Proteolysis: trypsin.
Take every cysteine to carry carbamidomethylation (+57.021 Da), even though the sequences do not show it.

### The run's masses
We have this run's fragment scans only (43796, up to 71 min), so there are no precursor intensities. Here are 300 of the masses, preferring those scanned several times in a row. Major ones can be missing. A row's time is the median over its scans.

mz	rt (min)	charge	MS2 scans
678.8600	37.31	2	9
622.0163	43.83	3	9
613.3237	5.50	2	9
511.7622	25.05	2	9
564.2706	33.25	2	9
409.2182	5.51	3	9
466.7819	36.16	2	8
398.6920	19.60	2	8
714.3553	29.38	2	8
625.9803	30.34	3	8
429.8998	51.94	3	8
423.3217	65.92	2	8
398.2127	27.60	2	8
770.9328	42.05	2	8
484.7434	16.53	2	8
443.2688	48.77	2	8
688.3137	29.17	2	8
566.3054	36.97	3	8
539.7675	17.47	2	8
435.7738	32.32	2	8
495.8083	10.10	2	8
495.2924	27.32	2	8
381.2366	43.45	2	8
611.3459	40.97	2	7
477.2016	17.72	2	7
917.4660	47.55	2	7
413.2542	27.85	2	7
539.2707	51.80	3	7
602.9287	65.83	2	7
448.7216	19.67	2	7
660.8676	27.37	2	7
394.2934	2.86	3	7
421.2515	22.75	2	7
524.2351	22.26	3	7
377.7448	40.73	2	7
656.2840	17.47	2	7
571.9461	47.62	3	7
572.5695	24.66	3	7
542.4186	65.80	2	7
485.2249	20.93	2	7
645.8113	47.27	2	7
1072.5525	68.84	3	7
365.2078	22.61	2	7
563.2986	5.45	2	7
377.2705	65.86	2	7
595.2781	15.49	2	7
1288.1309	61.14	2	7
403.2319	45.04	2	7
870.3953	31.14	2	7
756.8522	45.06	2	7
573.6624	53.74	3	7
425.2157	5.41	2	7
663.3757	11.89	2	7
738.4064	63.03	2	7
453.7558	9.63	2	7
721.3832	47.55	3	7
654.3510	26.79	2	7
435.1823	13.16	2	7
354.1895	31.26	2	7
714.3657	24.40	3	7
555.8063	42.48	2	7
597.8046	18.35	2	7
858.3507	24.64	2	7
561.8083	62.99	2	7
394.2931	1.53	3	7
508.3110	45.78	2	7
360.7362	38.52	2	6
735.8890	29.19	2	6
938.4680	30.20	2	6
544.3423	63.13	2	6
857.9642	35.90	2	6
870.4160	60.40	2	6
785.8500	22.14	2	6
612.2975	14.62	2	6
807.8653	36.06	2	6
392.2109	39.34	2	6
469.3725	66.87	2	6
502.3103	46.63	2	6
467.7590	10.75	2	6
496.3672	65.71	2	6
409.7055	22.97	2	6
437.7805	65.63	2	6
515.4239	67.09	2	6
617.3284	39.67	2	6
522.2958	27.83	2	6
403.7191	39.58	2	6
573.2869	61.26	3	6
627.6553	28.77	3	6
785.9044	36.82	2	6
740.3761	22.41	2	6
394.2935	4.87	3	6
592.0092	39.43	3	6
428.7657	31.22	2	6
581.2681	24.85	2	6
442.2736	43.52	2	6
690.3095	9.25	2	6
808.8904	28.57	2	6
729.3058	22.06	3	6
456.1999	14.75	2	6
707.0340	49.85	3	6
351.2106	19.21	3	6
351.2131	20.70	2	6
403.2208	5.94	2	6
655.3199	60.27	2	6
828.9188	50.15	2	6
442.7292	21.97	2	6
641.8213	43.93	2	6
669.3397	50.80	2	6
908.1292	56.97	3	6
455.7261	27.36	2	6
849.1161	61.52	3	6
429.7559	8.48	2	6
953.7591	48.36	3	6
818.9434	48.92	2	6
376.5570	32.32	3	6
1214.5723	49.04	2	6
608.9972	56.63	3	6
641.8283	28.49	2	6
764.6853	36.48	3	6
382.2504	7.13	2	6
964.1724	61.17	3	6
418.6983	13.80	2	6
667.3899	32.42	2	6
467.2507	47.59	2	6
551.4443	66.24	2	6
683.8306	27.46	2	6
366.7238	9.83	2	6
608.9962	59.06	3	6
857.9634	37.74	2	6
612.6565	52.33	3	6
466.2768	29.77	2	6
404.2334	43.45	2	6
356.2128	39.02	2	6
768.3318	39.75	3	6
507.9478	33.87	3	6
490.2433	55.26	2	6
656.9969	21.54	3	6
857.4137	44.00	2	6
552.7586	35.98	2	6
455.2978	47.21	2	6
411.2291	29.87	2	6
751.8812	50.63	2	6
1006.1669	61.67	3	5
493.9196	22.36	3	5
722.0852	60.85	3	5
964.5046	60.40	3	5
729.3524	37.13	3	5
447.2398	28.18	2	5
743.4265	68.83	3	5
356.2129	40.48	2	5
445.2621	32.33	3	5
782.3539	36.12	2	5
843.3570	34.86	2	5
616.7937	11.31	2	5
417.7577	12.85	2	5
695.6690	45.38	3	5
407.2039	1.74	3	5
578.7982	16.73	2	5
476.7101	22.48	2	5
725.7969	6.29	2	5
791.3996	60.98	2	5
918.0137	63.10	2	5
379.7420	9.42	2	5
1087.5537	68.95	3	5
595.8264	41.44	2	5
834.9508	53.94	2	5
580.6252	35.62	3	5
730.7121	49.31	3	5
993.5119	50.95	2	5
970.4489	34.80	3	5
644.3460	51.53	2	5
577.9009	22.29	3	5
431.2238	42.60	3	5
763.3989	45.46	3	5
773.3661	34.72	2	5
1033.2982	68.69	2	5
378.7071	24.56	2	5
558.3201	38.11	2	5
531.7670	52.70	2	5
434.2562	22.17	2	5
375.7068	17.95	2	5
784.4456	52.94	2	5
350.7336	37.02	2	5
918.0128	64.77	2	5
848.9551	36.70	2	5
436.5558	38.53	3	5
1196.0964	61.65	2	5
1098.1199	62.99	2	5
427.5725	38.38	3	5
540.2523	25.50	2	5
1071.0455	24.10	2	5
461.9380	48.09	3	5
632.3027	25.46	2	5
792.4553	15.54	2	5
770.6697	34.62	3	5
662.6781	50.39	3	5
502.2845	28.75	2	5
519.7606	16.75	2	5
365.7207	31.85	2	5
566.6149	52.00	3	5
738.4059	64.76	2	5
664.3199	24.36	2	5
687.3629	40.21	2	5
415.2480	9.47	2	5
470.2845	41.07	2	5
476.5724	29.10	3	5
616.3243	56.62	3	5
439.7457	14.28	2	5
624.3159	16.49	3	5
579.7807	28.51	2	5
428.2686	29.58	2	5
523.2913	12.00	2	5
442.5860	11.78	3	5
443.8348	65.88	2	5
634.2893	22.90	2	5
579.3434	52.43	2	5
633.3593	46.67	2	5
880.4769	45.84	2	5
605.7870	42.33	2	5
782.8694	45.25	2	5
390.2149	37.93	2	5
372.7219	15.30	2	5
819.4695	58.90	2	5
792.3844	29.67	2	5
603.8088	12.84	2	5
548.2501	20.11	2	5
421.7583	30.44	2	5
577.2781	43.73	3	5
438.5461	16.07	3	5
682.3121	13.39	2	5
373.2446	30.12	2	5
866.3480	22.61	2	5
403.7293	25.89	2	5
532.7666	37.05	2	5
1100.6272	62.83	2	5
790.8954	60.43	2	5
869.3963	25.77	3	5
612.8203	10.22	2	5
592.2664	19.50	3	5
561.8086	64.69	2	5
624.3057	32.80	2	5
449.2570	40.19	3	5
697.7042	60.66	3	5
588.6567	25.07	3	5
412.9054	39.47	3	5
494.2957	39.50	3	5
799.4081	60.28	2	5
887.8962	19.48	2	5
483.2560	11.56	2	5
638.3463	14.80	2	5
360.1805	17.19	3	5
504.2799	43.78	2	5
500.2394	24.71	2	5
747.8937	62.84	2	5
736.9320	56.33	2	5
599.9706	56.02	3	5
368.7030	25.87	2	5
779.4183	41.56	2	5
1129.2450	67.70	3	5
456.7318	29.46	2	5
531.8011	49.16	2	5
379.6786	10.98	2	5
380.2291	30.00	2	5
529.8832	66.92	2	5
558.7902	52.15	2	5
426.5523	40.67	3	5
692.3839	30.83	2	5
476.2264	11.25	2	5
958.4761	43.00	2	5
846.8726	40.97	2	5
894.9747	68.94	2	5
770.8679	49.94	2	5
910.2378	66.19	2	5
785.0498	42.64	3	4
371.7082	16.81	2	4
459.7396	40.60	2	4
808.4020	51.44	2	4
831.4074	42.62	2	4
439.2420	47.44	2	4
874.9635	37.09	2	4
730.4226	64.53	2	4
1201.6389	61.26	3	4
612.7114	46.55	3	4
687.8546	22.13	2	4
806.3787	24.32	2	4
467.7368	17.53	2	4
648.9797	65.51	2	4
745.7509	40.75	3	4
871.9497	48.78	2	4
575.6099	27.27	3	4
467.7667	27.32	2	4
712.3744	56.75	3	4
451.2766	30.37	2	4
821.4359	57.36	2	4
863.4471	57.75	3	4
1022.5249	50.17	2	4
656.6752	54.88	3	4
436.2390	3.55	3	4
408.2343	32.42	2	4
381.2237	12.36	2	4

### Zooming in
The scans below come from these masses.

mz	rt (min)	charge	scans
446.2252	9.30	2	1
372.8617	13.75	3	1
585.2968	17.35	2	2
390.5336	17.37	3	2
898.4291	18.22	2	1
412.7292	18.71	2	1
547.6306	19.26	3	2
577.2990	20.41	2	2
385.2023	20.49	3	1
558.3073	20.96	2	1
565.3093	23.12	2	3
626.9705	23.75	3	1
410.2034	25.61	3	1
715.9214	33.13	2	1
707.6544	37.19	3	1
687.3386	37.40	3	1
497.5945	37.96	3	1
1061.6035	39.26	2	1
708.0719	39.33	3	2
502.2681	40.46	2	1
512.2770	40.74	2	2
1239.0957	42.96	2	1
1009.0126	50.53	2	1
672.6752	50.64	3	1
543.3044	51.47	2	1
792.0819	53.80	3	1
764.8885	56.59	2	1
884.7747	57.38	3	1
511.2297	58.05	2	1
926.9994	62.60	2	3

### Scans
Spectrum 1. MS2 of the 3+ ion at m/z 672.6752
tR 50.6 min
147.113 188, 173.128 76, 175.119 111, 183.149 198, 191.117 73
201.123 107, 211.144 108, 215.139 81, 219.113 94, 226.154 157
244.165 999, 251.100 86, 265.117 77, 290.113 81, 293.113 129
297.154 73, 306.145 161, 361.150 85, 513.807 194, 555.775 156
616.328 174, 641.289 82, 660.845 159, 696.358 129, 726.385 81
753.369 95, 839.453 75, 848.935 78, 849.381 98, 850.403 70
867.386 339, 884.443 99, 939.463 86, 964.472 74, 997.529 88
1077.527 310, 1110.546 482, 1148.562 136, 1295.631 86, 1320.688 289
Ion assignments: 147.11 y1 | 244.17 y2 | 884.44 y7 | 1110.55 y9 | 555.78 y9^2 | 1320.69 y11 | 660.85 y11^2 | 696.36 y12^2 | 848.94 y15^2 | 226.15 y2-H2O | 183.15 internal PL-CO | 191.12 internal AF-CO | 211.14 internal PL | 219.11 internal AF | 306.15 internal SAF
Ranking:
- VGYSAFAPLPESFYKDPK: strong

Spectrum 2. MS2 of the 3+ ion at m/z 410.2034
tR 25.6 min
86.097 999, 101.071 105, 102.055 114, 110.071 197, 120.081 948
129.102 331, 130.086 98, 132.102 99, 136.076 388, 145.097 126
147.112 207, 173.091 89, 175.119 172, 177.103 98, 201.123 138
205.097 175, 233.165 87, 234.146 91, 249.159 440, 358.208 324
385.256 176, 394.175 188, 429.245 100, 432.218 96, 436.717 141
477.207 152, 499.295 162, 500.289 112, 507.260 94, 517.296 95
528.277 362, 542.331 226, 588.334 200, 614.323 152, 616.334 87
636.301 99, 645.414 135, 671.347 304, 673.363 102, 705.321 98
Ion assignments: 147.11 y1 | 234.15 y2 | 394.18 y3 | 507.26 y4 | 636.30 y5 | 436.72 y7^2 | 129.10 y1-H2O | 130.09 y1-NH3 | 477.21 b4-NH3 | 705.32 b6-NH3 | 101.07 a1 | 86.10 L/I immonium | 102.06 E immonium | 110.07 H immonium
Ranking:
- QDIHVEICSK: very strong
Looks chimeric with: FGDNPIR (2+, m/z 409.71): 175.12 y1 | 205.10 b2 | 385.26 y3 | 499.30 y4 | 614.32 y5 | 671.35 y6

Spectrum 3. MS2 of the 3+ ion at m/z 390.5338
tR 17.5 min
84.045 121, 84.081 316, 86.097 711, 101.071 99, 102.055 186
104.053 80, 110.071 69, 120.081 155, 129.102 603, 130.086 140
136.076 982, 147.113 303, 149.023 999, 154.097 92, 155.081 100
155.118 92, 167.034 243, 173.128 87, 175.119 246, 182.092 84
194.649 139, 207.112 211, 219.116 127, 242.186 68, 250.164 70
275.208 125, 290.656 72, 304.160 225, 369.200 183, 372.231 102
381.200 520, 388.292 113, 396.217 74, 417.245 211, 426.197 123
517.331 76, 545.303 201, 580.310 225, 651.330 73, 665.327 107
Ion assignments: 147.11 y1 | 275.21 y2 | 388.29 y3 | 194.65 y3^2 | 517.33 y4 | 129.10 y1-H2O | 130.09 y1-NH3 | 250.16 y4-H2O^2 | 396.22 y6-H2O^2 | 426.20 b4-CH4SO | 219.12 a2 | 369.20 prec-CH4SO^3 | 84.05 E-H2O immonium | 84.08 K-NH3 immonium | 86.10 L/I immonium | 102.06 E immonium | 104.05 M immonium | 136.08 Y immonium
Ranking:
- M(ox)VNEYEIKK: strong

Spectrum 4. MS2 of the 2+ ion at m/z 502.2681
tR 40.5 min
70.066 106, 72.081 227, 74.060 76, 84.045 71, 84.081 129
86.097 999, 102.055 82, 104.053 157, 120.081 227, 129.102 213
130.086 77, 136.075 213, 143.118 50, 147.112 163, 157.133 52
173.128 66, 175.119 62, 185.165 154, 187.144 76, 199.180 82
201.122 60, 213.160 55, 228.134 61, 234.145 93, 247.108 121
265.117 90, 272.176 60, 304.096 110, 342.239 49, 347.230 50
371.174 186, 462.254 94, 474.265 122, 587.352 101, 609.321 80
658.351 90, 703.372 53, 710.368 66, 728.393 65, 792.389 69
Ion assignments: 474.27 y4 | 587.35 y5 | 304.10 b3 | 72.08 V immonium | 84.05 E-H2O immonium | 86.10 L/I immonium | 102.06 E immonium | 104.05 M immonium
Ranking:
- MGDLIAERV: weak

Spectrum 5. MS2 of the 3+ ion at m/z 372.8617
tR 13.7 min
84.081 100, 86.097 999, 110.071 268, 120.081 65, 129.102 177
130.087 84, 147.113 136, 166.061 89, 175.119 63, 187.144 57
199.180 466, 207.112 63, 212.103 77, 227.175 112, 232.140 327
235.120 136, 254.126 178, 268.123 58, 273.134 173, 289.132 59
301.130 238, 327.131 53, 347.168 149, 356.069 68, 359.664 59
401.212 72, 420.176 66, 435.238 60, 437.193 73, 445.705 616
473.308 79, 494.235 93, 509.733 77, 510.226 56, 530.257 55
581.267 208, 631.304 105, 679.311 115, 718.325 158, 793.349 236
Ion assignments: 147.11 y1 | 435.24 y3 | 679.31 y5 | 793.35 y6 | 445.71 y7^2 | 227.18 b2 | 129.10 y1-H2O | 130.09 y1-NH3 | 437.19 y7-NH3^2 | 199.18 a2 | 212.10 internal PN | 289.13 internal CK | 327.13 internal PND | 84.08 K-NH3 immonium | 86.10 L/I immonium
Ranking:
- ILPNDECKK: very strong

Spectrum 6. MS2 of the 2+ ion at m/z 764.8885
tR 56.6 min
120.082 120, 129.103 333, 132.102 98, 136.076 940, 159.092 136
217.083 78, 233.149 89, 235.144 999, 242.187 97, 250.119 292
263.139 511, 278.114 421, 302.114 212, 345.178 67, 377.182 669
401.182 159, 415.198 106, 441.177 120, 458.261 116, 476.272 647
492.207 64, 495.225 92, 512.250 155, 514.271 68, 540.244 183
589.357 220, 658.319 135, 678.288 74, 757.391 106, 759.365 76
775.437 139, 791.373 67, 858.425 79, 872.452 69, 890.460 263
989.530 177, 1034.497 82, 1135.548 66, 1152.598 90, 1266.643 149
Ion assignments: 132.10 y1 | 233.15 y2 | 476.27 y4 | 589.36 y5 | 775.44 y6 | 890.46 y7 | 989.53 y8 | 1152.60 y9 | 1266.64 y10 | 263.14 b2 | 377.18 b3 | 540.24 b4 | 458.26 y4-H2O | 872.45 y7-H2O | 235.14 a2 | 512.25 a4 | 217.08 internal DT | 242.19 internal IK | 250.12 internal YN-CO | 278.11 internal YN | 302.11 internal DW | 345.18 internal KDT | 401.18 internal VDW | 415.20 internal DWI | 441.18 internal YNY | 492.21 internal NYVD | 136.08 Y immonium | 159.09 W immonium
Ranking:
- VYNYVDWIKDTI: very strong

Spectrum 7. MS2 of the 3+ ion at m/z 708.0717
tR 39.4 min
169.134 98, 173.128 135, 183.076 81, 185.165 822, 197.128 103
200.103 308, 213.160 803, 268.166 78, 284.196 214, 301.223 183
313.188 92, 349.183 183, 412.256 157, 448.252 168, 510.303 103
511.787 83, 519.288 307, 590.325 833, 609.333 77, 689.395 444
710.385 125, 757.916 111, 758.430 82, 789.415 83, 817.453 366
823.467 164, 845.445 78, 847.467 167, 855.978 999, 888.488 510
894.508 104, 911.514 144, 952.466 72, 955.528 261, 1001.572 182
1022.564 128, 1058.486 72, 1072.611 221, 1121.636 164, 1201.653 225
Ion assignments: 349.18 y3 | 448.25 y4 | 519.29 y5 | 590.33 y6 | 689.40 y7 | 817.45 y8 | 888.49 y9 | 1001.57 y10 | 1072.61 y11 | 1201.65 y12 | 757.92 y15^2 | 855.98 y17^2 | 955.53 y19^2 | 213.16 b2 | 284.20 b3 | 412.26 b4 | 1121.64 b11 | 847.47 y17-NH3^2 | 758.43 b15-NH3^2 | 185.17 a2 | 169.13 internal PV-CO | 197.13 internal PV | 200.10 internal AQ | 268.17 internal PVA | 313.19 internal IAQ | 510.30 internal PVANK
Ranking:
- VIAQPVANKEAIAQVAAVSSR: very strong

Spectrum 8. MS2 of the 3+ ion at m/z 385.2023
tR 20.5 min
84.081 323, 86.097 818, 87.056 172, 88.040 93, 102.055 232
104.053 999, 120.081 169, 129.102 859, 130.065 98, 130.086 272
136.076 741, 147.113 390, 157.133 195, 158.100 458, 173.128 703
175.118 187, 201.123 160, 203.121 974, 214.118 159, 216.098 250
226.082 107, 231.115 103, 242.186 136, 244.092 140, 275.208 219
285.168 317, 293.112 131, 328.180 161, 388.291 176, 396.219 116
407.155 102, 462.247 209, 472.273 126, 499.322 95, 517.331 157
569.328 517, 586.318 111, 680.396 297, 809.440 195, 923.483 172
Against scan 3, the neutral mass is about 15.99 Da lighter. Shared peaks include that scan's y1, y2, y3 and y4.
Ion assignments: 147.11 y1 | 275.21 y2 | 388.29 y3 | 517.33 y4 | 680.40 y5 | 809.44 y6 | 923.48 y7 | 462.25 y7^2 | 231.12 b2 | 129.10 y1-H2O | 130.09 y1-NH3 | 499.32 y4-H2O | 396.22 y6-H2O^2 | 203.12 a2 | 214.12 internal VN | 216.10 internal NE-CO | 226.08 internal NE-H2O | 242.19 internal IK | 244.09 internal NE | 293.11 internal EY | 407.16 internal NEY | 84.08 K-NH3 immonium | 86.10 L/I immonium | 87.06 N immonium | 102.06 E immonium | 104.05 M immonium | 136.08 Y immonium
Ranking:
- MVNEYEIKK: very strong

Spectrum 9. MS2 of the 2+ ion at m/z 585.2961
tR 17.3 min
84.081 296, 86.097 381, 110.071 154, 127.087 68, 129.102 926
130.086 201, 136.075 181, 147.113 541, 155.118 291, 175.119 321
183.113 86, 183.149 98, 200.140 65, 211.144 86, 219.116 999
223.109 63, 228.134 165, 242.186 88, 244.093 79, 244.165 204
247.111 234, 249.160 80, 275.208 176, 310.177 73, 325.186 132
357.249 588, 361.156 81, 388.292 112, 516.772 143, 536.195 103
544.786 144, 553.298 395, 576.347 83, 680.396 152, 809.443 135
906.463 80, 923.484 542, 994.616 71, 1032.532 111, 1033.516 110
The same neutral mass as scan 3, in a different charge state and at about the same time. Recurring here: scan 3's y1, y2 and y3.
Ion assignments: 147.11 y1 | 275.21 y2 | 388.29 y3 | 680.40 y5 | 809.44 y6 | 923.48 y7 | 247.11 b2 | 361.16 b3 | 129.10 y1-H2O | 130.09 y1-NH3 | 906.46 y7-NH3 | 183.11 b2-CH4SO | 219.12 a2 | 553.30 prec-CH4SO^2 | 242.19 internal IK | 244.09 internal NE | 536.20 internal NEYE | 84.08 K-NH3 immonium | 86.10 L/I immonium | 136.08 Y immonium
Ranking:
- M(ox)VNEYEIKK: very strong

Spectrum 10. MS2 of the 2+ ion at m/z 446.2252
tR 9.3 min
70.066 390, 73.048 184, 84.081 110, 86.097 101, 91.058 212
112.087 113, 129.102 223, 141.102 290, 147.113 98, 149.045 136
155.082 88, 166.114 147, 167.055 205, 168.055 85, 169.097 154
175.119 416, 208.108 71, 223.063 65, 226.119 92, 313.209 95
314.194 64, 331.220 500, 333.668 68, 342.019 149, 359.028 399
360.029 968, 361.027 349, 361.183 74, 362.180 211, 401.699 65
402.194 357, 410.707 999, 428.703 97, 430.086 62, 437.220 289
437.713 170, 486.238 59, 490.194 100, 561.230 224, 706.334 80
Ion assignments: 175.12 y1 | 331.22 y2 | 333.67 y5^2 | 362.18 y6^2 | 410.71 y7^2 | 169.10 b2 | 226.12 b3 | 561.23 b6 | 313.21 y2-H2O | 314.19 y2-NH3 | 486.24 y4-NH3 | 401.70 y7-H2O^2 | 402.19 y7-NH3^2 | 208.11 b3-H2O | 141.10 a2 | 437.22 prec-H2O^2 | 437.71 prec-NH3^2 | 155.08 internal PG | 490.19 internal PGYGD | 70.07 P immonium | 112.09 R-NH3 immonium
Ranking:
- APGYGDRR: very strong

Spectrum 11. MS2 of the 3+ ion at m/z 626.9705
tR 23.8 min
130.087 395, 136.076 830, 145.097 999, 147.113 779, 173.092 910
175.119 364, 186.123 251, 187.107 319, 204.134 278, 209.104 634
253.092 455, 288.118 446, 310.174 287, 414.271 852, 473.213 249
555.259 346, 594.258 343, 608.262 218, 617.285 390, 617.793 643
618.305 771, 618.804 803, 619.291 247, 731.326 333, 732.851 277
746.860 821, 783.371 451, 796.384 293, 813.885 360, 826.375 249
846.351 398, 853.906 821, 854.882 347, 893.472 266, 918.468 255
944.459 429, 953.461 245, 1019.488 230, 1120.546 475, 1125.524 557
Ion assignments: 147.11 y1 | 1019.49 y9 | 1120.55 y10 | 746.86 y14^2 | 796.38 y15^2 | 853.91 y16^2 | 173.09 b2 | 288.12 b3 | 130.09 y1-NH3 | 145.10 a2
Ranking:
- TADVSDAVTSEKEQAAEK: strong

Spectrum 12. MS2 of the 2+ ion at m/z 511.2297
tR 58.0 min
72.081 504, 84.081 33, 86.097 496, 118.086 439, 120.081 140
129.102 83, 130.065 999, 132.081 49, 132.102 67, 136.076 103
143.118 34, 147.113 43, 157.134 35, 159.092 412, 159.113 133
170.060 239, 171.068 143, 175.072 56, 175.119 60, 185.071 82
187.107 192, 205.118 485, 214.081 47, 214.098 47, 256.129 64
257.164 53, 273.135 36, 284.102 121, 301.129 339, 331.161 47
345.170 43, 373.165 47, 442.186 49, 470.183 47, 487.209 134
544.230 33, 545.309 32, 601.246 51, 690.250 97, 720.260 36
Ion assignments: 118.09 y1 | 205.12 y2 | 301.13 b2 | 487.21 b3 | 187.11 y2-H2O | 331.16 y4-H2O | 284.10 b2-NH3 | 470.18 b3-NH3 | 273.14 a2 | 175.07 internal SS | 345.17 internal WW-CO | 373.17 internal WW | 544.23 internal NWWG | 72.08 V immonium | 159.09 W immonium
Ranking:
- WNWWGSSV: strong

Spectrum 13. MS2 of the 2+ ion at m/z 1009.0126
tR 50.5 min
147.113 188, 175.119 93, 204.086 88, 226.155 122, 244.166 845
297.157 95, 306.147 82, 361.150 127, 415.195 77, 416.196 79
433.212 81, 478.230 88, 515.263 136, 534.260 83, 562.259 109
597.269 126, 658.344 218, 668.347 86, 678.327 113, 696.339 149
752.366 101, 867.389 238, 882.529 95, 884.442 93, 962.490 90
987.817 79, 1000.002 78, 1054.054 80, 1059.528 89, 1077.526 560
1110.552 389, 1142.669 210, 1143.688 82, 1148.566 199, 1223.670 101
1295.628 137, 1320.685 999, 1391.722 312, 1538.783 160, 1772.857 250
Ion assignments: 147.11 y1 | 244.17 y2 | 1110.55 y9 | 1320.69 y11 | 1391.72 y12 | 1538.78 y13 | 478.23 b5 | 696.34 b7 | 1772.86 b16 | 226.16 y2-H2O | 678.33 b7-H2O | 1000.00 prec-NH3^2 | 306.15 internal SAF | 752.37 internal PESFYK
Ranking:
- VGYSAFAPLPESFYKDPK picked at isotope +1: strong

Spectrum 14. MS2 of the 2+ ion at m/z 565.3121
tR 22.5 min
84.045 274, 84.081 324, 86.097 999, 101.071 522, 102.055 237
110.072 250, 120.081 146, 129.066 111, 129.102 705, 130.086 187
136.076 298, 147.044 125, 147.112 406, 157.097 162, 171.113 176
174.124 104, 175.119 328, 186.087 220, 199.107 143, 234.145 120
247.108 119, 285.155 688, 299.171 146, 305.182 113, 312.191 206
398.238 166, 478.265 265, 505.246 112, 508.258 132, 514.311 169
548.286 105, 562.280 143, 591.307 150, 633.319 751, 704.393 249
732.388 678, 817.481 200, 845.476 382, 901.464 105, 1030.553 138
Ion assignments: 147.11 y1 | 234.15 y2 | 305.18 y3 | 562.28 y5 | 633.32 y6 | 732.39 y7 | 845.48 y8 | 1030.55 y10 | 157.10 b2 | 285.16 b3 | 398.24 b4 | 130.09 y1-NH3 | 478.27 y9-H2O^2 | 129.10 a2 | 171.11 internal VA | 186.09 internal GQ | 299.17 internal GQL | 84.05 E-H2O immonium | 84.08 K-NH3 immonium | 86.10 L/I immonium | 101.07 Q immonium | 102.06 E immonium
Ranking:
- VGQLVAQEASK: very strong

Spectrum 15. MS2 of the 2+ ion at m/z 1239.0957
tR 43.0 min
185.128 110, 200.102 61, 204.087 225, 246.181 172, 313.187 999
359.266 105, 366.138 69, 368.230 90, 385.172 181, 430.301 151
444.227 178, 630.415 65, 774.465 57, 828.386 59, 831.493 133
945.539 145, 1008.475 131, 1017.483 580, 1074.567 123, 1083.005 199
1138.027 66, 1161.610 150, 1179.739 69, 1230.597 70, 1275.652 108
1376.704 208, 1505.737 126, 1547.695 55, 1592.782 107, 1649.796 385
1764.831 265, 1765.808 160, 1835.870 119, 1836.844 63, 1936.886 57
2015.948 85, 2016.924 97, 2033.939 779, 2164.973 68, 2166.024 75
Ion assignments: 246.18 y2 | 359.27 y3 | 430.30 y4 | 630.42 y6 | 774.47 y8 | 831.49 y9 | 945.54 y10 | 1074.57 y11 | 1161.61 y12 | 1275.65 y13 | 1376.70 y14 | 1505.74 y15 | 1592.78 y16 | 1649.80 y17 | 1764.83 y18 | 1835.87 y19 | 1936.89 y20 | 2033.94 y21 | 1017.48 y21^2 | 2164.97 y22 | 1083.01 y22^2 | 185.13 b2 | 313.19 b3 | 444.23 b4 | 828.39 b8 | 2015.95 y21-H2O | 2016.92 y21-NH3 | 1008.48 y21-H2O^2 | 1138.03 y23-H2O^2 | 1230.60 prec-NH3^2 | 200.10 internal AQ | 385.17 internal PTAD
Ranking:
- IAQMPTADGSETNSENGGSSLAIVK: very strong

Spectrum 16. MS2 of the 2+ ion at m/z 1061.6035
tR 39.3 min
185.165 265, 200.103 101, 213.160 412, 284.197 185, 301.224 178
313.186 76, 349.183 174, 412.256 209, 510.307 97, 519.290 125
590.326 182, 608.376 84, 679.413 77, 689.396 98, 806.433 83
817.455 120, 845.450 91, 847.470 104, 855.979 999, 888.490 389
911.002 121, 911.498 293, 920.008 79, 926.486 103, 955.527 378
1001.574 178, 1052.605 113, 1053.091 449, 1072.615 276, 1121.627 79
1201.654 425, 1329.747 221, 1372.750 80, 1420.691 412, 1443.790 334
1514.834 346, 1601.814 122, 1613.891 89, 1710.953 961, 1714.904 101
Same neutral mass as scan 7, at another charge and at about the same time. The peaks in common include that scan's y7, y8, y9, y10, y11, y12, y17^2 and y19^2.
Ion assignments: 349.18 y3 | 519.29 y5 | 590.33 y6 | 689.40 y7 | 817.46 y8 | 888.49 y9 | 1001.57 y10 | 1072.62 y11 | 1201.65 y12 | 1329.75 y13 | 1443.79 y14 | 1514.83 y15 | 1613.89 y16 | 1710.95 y17 | 855.98 y17^2 | 920.01 y18^2 | 955.53 y19^2 | 213.16 b2 | 284.20 b3 | 412.26 b4 | 608.38 b6 | 679.41 b7 | 1121.63 b11 | 847.47 y17-NH3^2 | 911.00 y18-H2O^2 | 911.50 y18-NH3^2 | 185.17 a2 | 1052.61 prec-H2O^2 | 1053.09 prec-NH3^2 | 200.10 internal AQ | 313.19 internal IAQ | 510.31 internal PVANK
Ranking:
- VIAQPVANKEAIAQVAAVSSR: very strong

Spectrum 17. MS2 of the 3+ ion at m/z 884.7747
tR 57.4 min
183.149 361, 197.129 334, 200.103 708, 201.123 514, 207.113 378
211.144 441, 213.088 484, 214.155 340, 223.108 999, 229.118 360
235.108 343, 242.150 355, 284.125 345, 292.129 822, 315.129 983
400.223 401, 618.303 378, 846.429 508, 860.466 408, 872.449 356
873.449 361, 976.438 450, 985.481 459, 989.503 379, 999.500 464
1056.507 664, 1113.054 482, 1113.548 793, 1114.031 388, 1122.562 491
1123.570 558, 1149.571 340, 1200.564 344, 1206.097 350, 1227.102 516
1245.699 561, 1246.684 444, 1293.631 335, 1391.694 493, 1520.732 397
Ion assignments: 1391.69 y13 | 1520.73 y14 | 1056.51 y19^2 | 1113.05 y20^2 | 1227.10 y22^2 | 200.10 b2 | 315.13 b3 | 201.12 y2-NH3 | 1113.55 y20^2 iso1
Ranking:
- AQDIIDTFDIEGGGTIEKVWDMAK: weak
- AQDILDTFDIEGGGTIEKVWDMAK: weak

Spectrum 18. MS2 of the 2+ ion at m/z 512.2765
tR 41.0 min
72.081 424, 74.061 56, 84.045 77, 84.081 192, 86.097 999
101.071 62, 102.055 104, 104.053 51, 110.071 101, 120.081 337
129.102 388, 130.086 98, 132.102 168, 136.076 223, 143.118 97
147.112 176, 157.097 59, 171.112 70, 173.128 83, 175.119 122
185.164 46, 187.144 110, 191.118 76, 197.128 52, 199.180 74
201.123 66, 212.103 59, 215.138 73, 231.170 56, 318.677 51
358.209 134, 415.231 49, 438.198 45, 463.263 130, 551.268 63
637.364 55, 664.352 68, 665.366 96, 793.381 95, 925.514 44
Ion assignments: 132.10 y1 | 231.17 y2 | 171.11 b2 | 793.38 b7 | 143.12 a2 | 72.08 V immonium | 84.05 E-H2O immonium | 86.10 L/I immonium | 102.06 E immonium | 110.07 H immonium
Ranking:
- LGEHNIEVL: moderate

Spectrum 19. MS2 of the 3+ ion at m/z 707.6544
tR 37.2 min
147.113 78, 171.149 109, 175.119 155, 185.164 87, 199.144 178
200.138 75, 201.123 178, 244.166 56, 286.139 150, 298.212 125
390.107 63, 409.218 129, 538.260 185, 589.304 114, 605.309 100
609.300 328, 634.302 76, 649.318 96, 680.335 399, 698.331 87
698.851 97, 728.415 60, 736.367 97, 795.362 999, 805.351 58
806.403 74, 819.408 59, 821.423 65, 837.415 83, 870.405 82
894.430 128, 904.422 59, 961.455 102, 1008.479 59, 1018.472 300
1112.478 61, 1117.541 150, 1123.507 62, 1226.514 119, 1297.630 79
Ion assignments: 175.12 y1 | 409.22 y3 | 538.26 y4 | 609.30 y5 | 680.34 y6 | 795.36 y7 | 894.43 y8 | 1008.48 y9 | 1123.51 y10 | 200.14 b2 | 589.30 b5 | 736.37 b6 | 837.42 b7 | 1112.48 b9 | 1226.51 b10 | 819.41 b7-H2O | 286.14 internal VDA | 390.11 internal CDN
Ranking:
- AKEM(ox)IFTCDNVDAAEAYR picked at isotope +1: very strong

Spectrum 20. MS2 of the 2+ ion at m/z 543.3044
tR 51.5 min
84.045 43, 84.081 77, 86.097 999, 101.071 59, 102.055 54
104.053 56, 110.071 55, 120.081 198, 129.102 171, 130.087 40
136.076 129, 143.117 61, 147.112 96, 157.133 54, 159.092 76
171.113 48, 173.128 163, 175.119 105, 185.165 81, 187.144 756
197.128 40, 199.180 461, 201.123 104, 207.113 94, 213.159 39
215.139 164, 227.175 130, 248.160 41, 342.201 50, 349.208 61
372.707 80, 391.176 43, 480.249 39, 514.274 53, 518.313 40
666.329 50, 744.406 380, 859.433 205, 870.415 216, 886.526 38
Ion assignments: 175.12 y1 | 518.31 y4 | 744.41 y6 | 372.71 y6^2 | 859.43 y7 | 227.18 b2 | 342.20 b3 | 199.18 a2 | 185.17 internal LV-CO | 213.16 internal LV | 84.05 E-H2O immonium | 86.10 L/I immonium | 102.06 E immonium | 104.05 M immonium
Ranking:
- LIDPEMLVR: strong

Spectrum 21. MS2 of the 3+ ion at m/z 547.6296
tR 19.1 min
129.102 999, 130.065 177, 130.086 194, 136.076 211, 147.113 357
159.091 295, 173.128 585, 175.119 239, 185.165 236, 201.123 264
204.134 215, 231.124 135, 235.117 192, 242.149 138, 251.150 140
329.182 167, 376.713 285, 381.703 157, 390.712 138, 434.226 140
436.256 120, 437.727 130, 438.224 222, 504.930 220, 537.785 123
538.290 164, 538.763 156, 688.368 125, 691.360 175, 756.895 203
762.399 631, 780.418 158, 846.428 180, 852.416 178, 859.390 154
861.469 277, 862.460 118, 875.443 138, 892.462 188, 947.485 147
Ion assignments: 147.11 y1 | 204.13 y2 | 434.23 y4 | 691.36 y6 | 762.40 y7 | 381.70 y7^2 | 861.47 y8 | 688.37 y12^2 | 756.90 y13^2 | 504.93 y13^3 | 780.42 b6 | 390.71 b6^2 | 129.10 y1-H2O | 130.09 y1-NH3 | 862.46 b7-NH3 | 329.18 internal INT | 159.09 W immonium
Ranking:
- KHINTWVAEKTEGK: very strong

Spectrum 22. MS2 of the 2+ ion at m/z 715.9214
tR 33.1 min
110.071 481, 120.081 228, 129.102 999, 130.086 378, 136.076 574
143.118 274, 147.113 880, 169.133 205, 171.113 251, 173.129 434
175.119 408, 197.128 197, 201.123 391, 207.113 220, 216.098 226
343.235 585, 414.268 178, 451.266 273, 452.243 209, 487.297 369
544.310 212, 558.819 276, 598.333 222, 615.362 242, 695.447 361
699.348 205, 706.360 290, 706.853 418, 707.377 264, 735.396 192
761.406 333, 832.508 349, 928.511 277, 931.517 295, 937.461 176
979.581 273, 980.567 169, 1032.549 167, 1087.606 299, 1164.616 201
Ion assignments: 147.11 y1 | 343.24 y3 | 414.27 y4 | 695.45 y7 | 832.51 y8 | 979.58 y9 | 558.82 y10^2 | 615.36 y11^2 | 201.12 b2 | 451.27 b4 | 598.33 b5 | 735.40 b6 | 452.24 b8^2 | 1087.61 b10 | 544.31 b10^2 | 129.10 y1-H2O | 130.09 y1-NH3 | 173.13 a2 | 169.13 internal PV-CO | 197.13 internal PV | 110.07 H immonium | 120.08 F immonium
Ranking:
- TVLHFHPAIAPVK picked at isotope +1: weak
- TVLHFHPALAPVK picked at isotope +1: weak

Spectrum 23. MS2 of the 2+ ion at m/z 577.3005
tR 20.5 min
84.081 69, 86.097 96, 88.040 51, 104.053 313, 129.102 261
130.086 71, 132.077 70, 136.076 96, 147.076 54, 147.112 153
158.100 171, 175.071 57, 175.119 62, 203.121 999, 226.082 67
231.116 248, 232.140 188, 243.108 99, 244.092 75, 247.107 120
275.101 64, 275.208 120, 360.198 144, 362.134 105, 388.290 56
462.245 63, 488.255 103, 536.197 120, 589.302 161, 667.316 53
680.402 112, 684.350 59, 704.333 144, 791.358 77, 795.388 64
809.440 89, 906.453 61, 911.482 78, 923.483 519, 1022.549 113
Same neutral mass as scan 8, in a different charge state and at about the same time. Recurring here: scan 8's b2, y1, y2, y3, y5, y6, y7 and y7^2.
Ion assignments: 147.11 y1 | 275.21 y2 | 388.29 y3 | 680.40 y5 | 809.44 y6 | 923.48 y7 | 462.25 y7^2 | 1022.55 y8 | 231.12 b2 | 129.10 y1-H2O | 130.09 y1-NH3 | 906.45 y7-NH3 | 203.12 a2 | 226.08 internal NE-H2O | 244.09 internal NE | 536.20 internal NEYE | 84.08 K-NH3 immonium | 86.10 L/I immonium | 104.05 M immonium | 136.08 Y immonium
Ranking:
- MVNEYEIKK: very strong

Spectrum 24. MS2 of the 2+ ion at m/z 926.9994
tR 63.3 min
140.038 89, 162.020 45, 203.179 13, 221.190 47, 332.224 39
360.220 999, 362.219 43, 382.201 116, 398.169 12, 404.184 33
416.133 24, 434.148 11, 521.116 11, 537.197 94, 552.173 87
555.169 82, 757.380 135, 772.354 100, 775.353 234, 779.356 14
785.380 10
Ion assignments: no ion series assigned
Ranking: no confident match

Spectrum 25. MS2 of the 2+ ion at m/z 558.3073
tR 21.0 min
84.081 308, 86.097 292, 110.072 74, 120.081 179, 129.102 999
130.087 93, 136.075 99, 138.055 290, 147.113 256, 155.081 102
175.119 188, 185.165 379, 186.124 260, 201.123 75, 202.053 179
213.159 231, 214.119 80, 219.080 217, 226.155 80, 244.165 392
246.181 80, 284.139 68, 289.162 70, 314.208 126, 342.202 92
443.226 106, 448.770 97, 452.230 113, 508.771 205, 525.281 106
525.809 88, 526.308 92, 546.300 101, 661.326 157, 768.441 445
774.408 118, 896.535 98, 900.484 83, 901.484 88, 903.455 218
Ion assignments: 175.12 y1 | 289.16 y2 | 546.30 y4 | 661.33 y5 | 774.41 y6 | 903.46 y7 | 452.23 y7^2 | 508.77 y8^2 | 213.16 b2 | 342.20 b3 | 443.23 y7-H2O^2 | 185.17 a2 | 314.21 a3 | 84.08 K-NH3 immonium | 86.10 L/I immonium
Ranking:
- VIELDKENR: weak
- VLELDKENR: weak

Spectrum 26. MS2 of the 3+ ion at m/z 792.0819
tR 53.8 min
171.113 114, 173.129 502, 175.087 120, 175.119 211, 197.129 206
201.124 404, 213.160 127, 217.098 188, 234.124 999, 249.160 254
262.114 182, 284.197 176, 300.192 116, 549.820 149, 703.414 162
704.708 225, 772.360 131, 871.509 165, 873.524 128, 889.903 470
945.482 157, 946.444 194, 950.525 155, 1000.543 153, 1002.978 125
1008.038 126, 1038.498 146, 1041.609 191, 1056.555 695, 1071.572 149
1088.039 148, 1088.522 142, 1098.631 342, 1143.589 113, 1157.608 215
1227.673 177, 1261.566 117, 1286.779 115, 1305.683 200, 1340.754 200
Ion assignments: 175.12 y1 | 703.41 y6 | 873.52 y8 | 1041.61 y10 | 1098.63 y11 | 549.82 y11^2 | 1227.67 y12 | 1340.75 y13 | 950.53 y19^2 | 1008.04 y20^2 | 1056.56 y21^2 | 704.71 y21^3 | 262.11 b2 | 234.12 a2 | 171.11 internal GL | 173.13 internal LS-CO | 201.12 internal LS | 300.19 internal LSV
Ranking:
- NFPDGANGFILEGPAGLSVVKDR picked at isotope +1: strong

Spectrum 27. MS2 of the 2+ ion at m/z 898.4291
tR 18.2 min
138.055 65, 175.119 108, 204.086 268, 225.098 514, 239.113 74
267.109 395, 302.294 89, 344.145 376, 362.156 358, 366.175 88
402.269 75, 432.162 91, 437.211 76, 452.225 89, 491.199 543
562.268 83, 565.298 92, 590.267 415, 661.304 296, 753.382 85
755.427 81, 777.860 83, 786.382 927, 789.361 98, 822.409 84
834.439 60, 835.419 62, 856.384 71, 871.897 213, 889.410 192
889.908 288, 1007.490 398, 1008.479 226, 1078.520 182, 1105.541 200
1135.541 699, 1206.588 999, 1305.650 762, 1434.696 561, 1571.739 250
Ion assignments: 175.12 y1 | 452.23 y3 | 822.41 y6 | 1007.49 y8 | 1078.52 y9 | 1135.54 y10 | 1206.59 y11 | 1305.65 y12 | 1434.70 y13 | 1571.74 y14 | 786.38 y14^2 | 225.10 b2 | 362.16 b3 | 491.20 b4 | 590.27 b5 | 661.30 b6 | 789.36 b8 | 777.86 y14-NH3^2 | 344.15 b3-H2O | 562.27 a5 | 889.91 prec-NH3^2 | 239.11 internal HE-CO | 267.11 internal HE | 366.18 internal HEV | 437.21 internal HEVA
Ranking:
- SHHEVAGAGQQEINYR: very strong

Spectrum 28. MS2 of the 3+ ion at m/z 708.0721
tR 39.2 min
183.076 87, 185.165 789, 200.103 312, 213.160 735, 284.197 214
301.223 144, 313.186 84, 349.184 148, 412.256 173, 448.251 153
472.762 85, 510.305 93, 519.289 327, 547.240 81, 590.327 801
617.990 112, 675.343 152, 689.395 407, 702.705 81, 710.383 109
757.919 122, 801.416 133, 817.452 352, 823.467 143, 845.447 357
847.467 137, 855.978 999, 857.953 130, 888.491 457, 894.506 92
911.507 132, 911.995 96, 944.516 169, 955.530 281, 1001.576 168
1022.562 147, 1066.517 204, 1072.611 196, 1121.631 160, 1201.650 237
Same precursor as scan 7 and at about the same time. Shared peaks include scan 7's y8, y9, y10, y11, y12, y15^2, y17^2 and y19^2.
Ion assignments: 349.18 y3 | 448.25 y4 | 519.29 y5 | 590.33 y6 | 689.40 y7 | 817.45 y8 | 888.49 y9 | 1001.58 y10 | 1072.61 y11 | 1201.65 y12 | 757.92 y15^2 | 855.98 y17^2 | 955.53 y19^2 | 213.16 b2 | 284.20 b3 | 412.26 b4 | 1121.63 b11 | 847.47 y17-NH3^2 | 185.17 a2 | 200.10 internal AQ | 313.19 internal IAQ | 510.31 internal PVANK
Ranking:
- VIAQPVANKEAIAQVAAVSSR: very strong

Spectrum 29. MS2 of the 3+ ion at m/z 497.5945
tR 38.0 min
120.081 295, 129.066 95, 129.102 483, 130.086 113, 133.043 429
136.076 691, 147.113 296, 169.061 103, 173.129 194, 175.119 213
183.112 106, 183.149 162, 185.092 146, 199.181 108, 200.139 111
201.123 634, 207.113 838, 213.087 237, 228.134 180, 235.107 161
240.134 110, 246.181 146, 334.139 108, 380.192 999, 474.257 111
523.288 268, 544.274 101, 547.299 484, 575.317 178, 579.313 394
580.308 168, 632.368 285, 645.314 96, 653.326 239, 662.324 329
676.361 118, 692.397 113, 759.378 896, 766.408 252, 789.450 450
Ion assignments: 147.11 y1 | 246.18 y2 | 579.31 y5 | 692.40 y6 | 789.45 y7 | 129.10 y1-H2O | 130.09 y1-NH3 | 240.13 b2-H2O | 523.29 b5-H2O | 120.08 F immonium | 133.04 C(cam) immonium
Ranking:
- EKPSVCPLGFEVK picked at isotope +1: strong

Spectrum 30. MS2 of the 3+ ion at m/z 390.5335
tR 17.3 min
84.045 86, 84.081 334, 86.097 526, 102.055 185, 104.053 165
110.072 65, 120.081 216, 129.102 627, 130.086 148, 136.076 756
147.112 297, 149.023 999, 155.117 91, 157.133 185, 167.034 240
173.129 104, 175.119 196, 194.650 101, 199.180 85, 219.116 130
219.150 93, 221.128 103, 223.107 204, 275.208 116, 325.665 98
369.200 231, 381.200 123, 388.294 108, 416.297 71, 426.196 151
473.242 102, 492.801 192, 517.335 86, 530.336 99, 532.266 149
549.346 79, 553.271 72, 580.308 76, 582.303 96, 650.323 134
Same precursor as scan 3 and at about the same time. Shared peaks include scan 3's y1, y2, y3, y3^2 and y4.
Ion assignments: 147.11 y1 | 275.21 y2 | 388.29 y3 | 194.65 y3^2 | 517.34 y4 | 129.10 y1-H2O | 130.09 y1-NH3 | 426.20 b4-CH4SO | 219.12 a2 | 369.20 prec-CH4SO^3 | 84.05 E-H2O immonium | 84.08 K-NH3 immonium | 86.10 L/I immonium | 102.06 E immonium | 104.05 M immonium | 136.08 Y immonium
Ranking:
- M(ox)VNEYEIKK: very strong

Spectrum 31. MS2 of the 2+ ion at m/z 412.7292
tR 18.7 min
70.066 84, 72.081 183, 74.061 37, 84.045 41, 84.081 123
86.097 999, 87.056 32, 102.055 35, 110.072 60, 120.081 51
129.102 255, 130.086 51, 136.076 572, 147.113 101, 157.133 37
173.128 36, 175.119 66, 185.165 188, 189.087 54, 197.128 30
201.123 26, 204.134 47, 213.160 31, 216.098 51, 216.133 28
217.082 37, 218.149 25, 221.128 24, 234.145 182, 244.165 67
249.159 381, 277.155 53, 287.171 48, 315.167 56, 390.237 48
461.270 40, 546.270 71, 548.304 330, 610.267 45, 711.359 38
Ion assignments: 147.11 y1 | 234.15 y2 | 390.24 y4 | 461.27 y5 | 548.30 y6 | 277.16 b2 | 129.10 y1-H2O | 130.09 y1-NH3 | 216.13 y2-H2O | 249.16 a2 | 216.10 internal SAG | 315.17 internal SAGV | 72.08 V immonium | 84.08 K-NH3 immonium | 86.10 L/I immonium | 136.08 Y immonium
Ranking:
- LYSAGVSK: very strong

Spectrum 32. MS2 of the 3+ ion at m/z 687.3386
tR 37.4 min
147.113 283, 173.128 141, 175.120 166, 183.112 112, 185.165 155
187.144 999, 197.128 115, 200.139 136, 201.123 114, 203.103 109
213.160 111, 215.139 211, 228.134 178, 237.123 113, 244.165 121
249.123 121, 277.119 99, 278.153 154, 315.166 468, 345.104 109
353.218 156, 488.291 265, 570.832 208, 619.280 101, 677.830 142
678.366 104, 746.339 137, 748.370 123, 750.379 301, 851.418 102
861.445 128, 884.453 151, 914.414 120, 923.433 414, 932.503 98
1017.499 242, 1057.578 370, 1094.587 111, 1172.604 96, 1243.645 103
Ion assignments: 147.11 y1 | 750.38 y8 | 851.42 y9 | 923.43 y18^2 | 215.14 b2 | 200.14 y2-H2O | 201.12 y2-NH3 | 197.13 b2-H2O | 187.14 a2 | 345.10 internal DND
Ranking:
- TIDNDLALTDHTP(ox)GFGSAAK: very weak

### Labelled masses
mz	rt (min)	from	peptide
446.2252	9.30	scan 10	APGYGDRR
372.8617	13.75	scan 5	ILPNDECKK
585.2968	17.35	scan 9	M(ox)VNEYEIKK
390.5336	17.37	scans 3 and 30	M(ox)VNEYEIKK
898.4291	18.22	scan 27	SHHEVAGAGQQEINYR
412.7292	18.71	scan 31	LYSAGVSK
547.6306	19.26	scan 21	KHINTWVAEKTEGK
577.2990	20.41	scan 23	MVNEYEIKK
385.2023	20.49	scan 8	MVNEYEIKK
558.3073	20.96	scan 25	VIELDKENR (I or L uncertain)
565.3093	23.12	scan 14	VGQLVAQEASK
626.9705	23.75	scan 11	TADVSDAVTSEKEQAAEK
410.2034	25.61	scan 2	QDIHVEICSK
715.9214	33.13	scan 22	TVLHFHPAIAPVK picked at isotope +1 (I or L uncertain)
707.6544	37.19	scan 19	AKEM(ox)IFTCDNVDAAEAYR picked at isotope +1
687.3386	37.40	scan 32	TIDNDLALTDHTP(ox)GFGSAAK (only a guess)
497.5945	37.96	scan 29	EKPSVCPLGFEVK picked at isotope +1
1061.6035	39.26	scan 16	VIAQPVANKEAIAQVAAVSSR
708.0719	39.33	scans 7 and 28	VIAQPVANKEAIAQVAAVSSR
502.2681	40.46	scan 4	MGDLIAERV (uncertain)
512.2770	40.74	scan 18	LGEHNIEVL (uncertain)
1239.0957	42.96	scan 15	IAQMPTADGSETNSENGGSSLAIVK
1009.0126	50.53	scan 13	VGYSAFAPLPESFYKDPK picked at isotope +1
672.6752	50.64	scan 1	VGYSAFAPLPESFYKDPK
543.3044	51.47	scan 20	LIDPEMLVR
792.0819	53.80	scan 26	NFPDGANGFILEGPAGLSVVKDR picked at isotope +1
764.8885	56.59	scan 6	VYNYVDWIKDTI
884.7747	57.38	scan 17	AQDIIDTFDIEGGGTIEKVWDMAK (only a guess)
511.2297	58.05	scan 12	WNWWGSSV
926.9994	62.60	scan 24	not assigned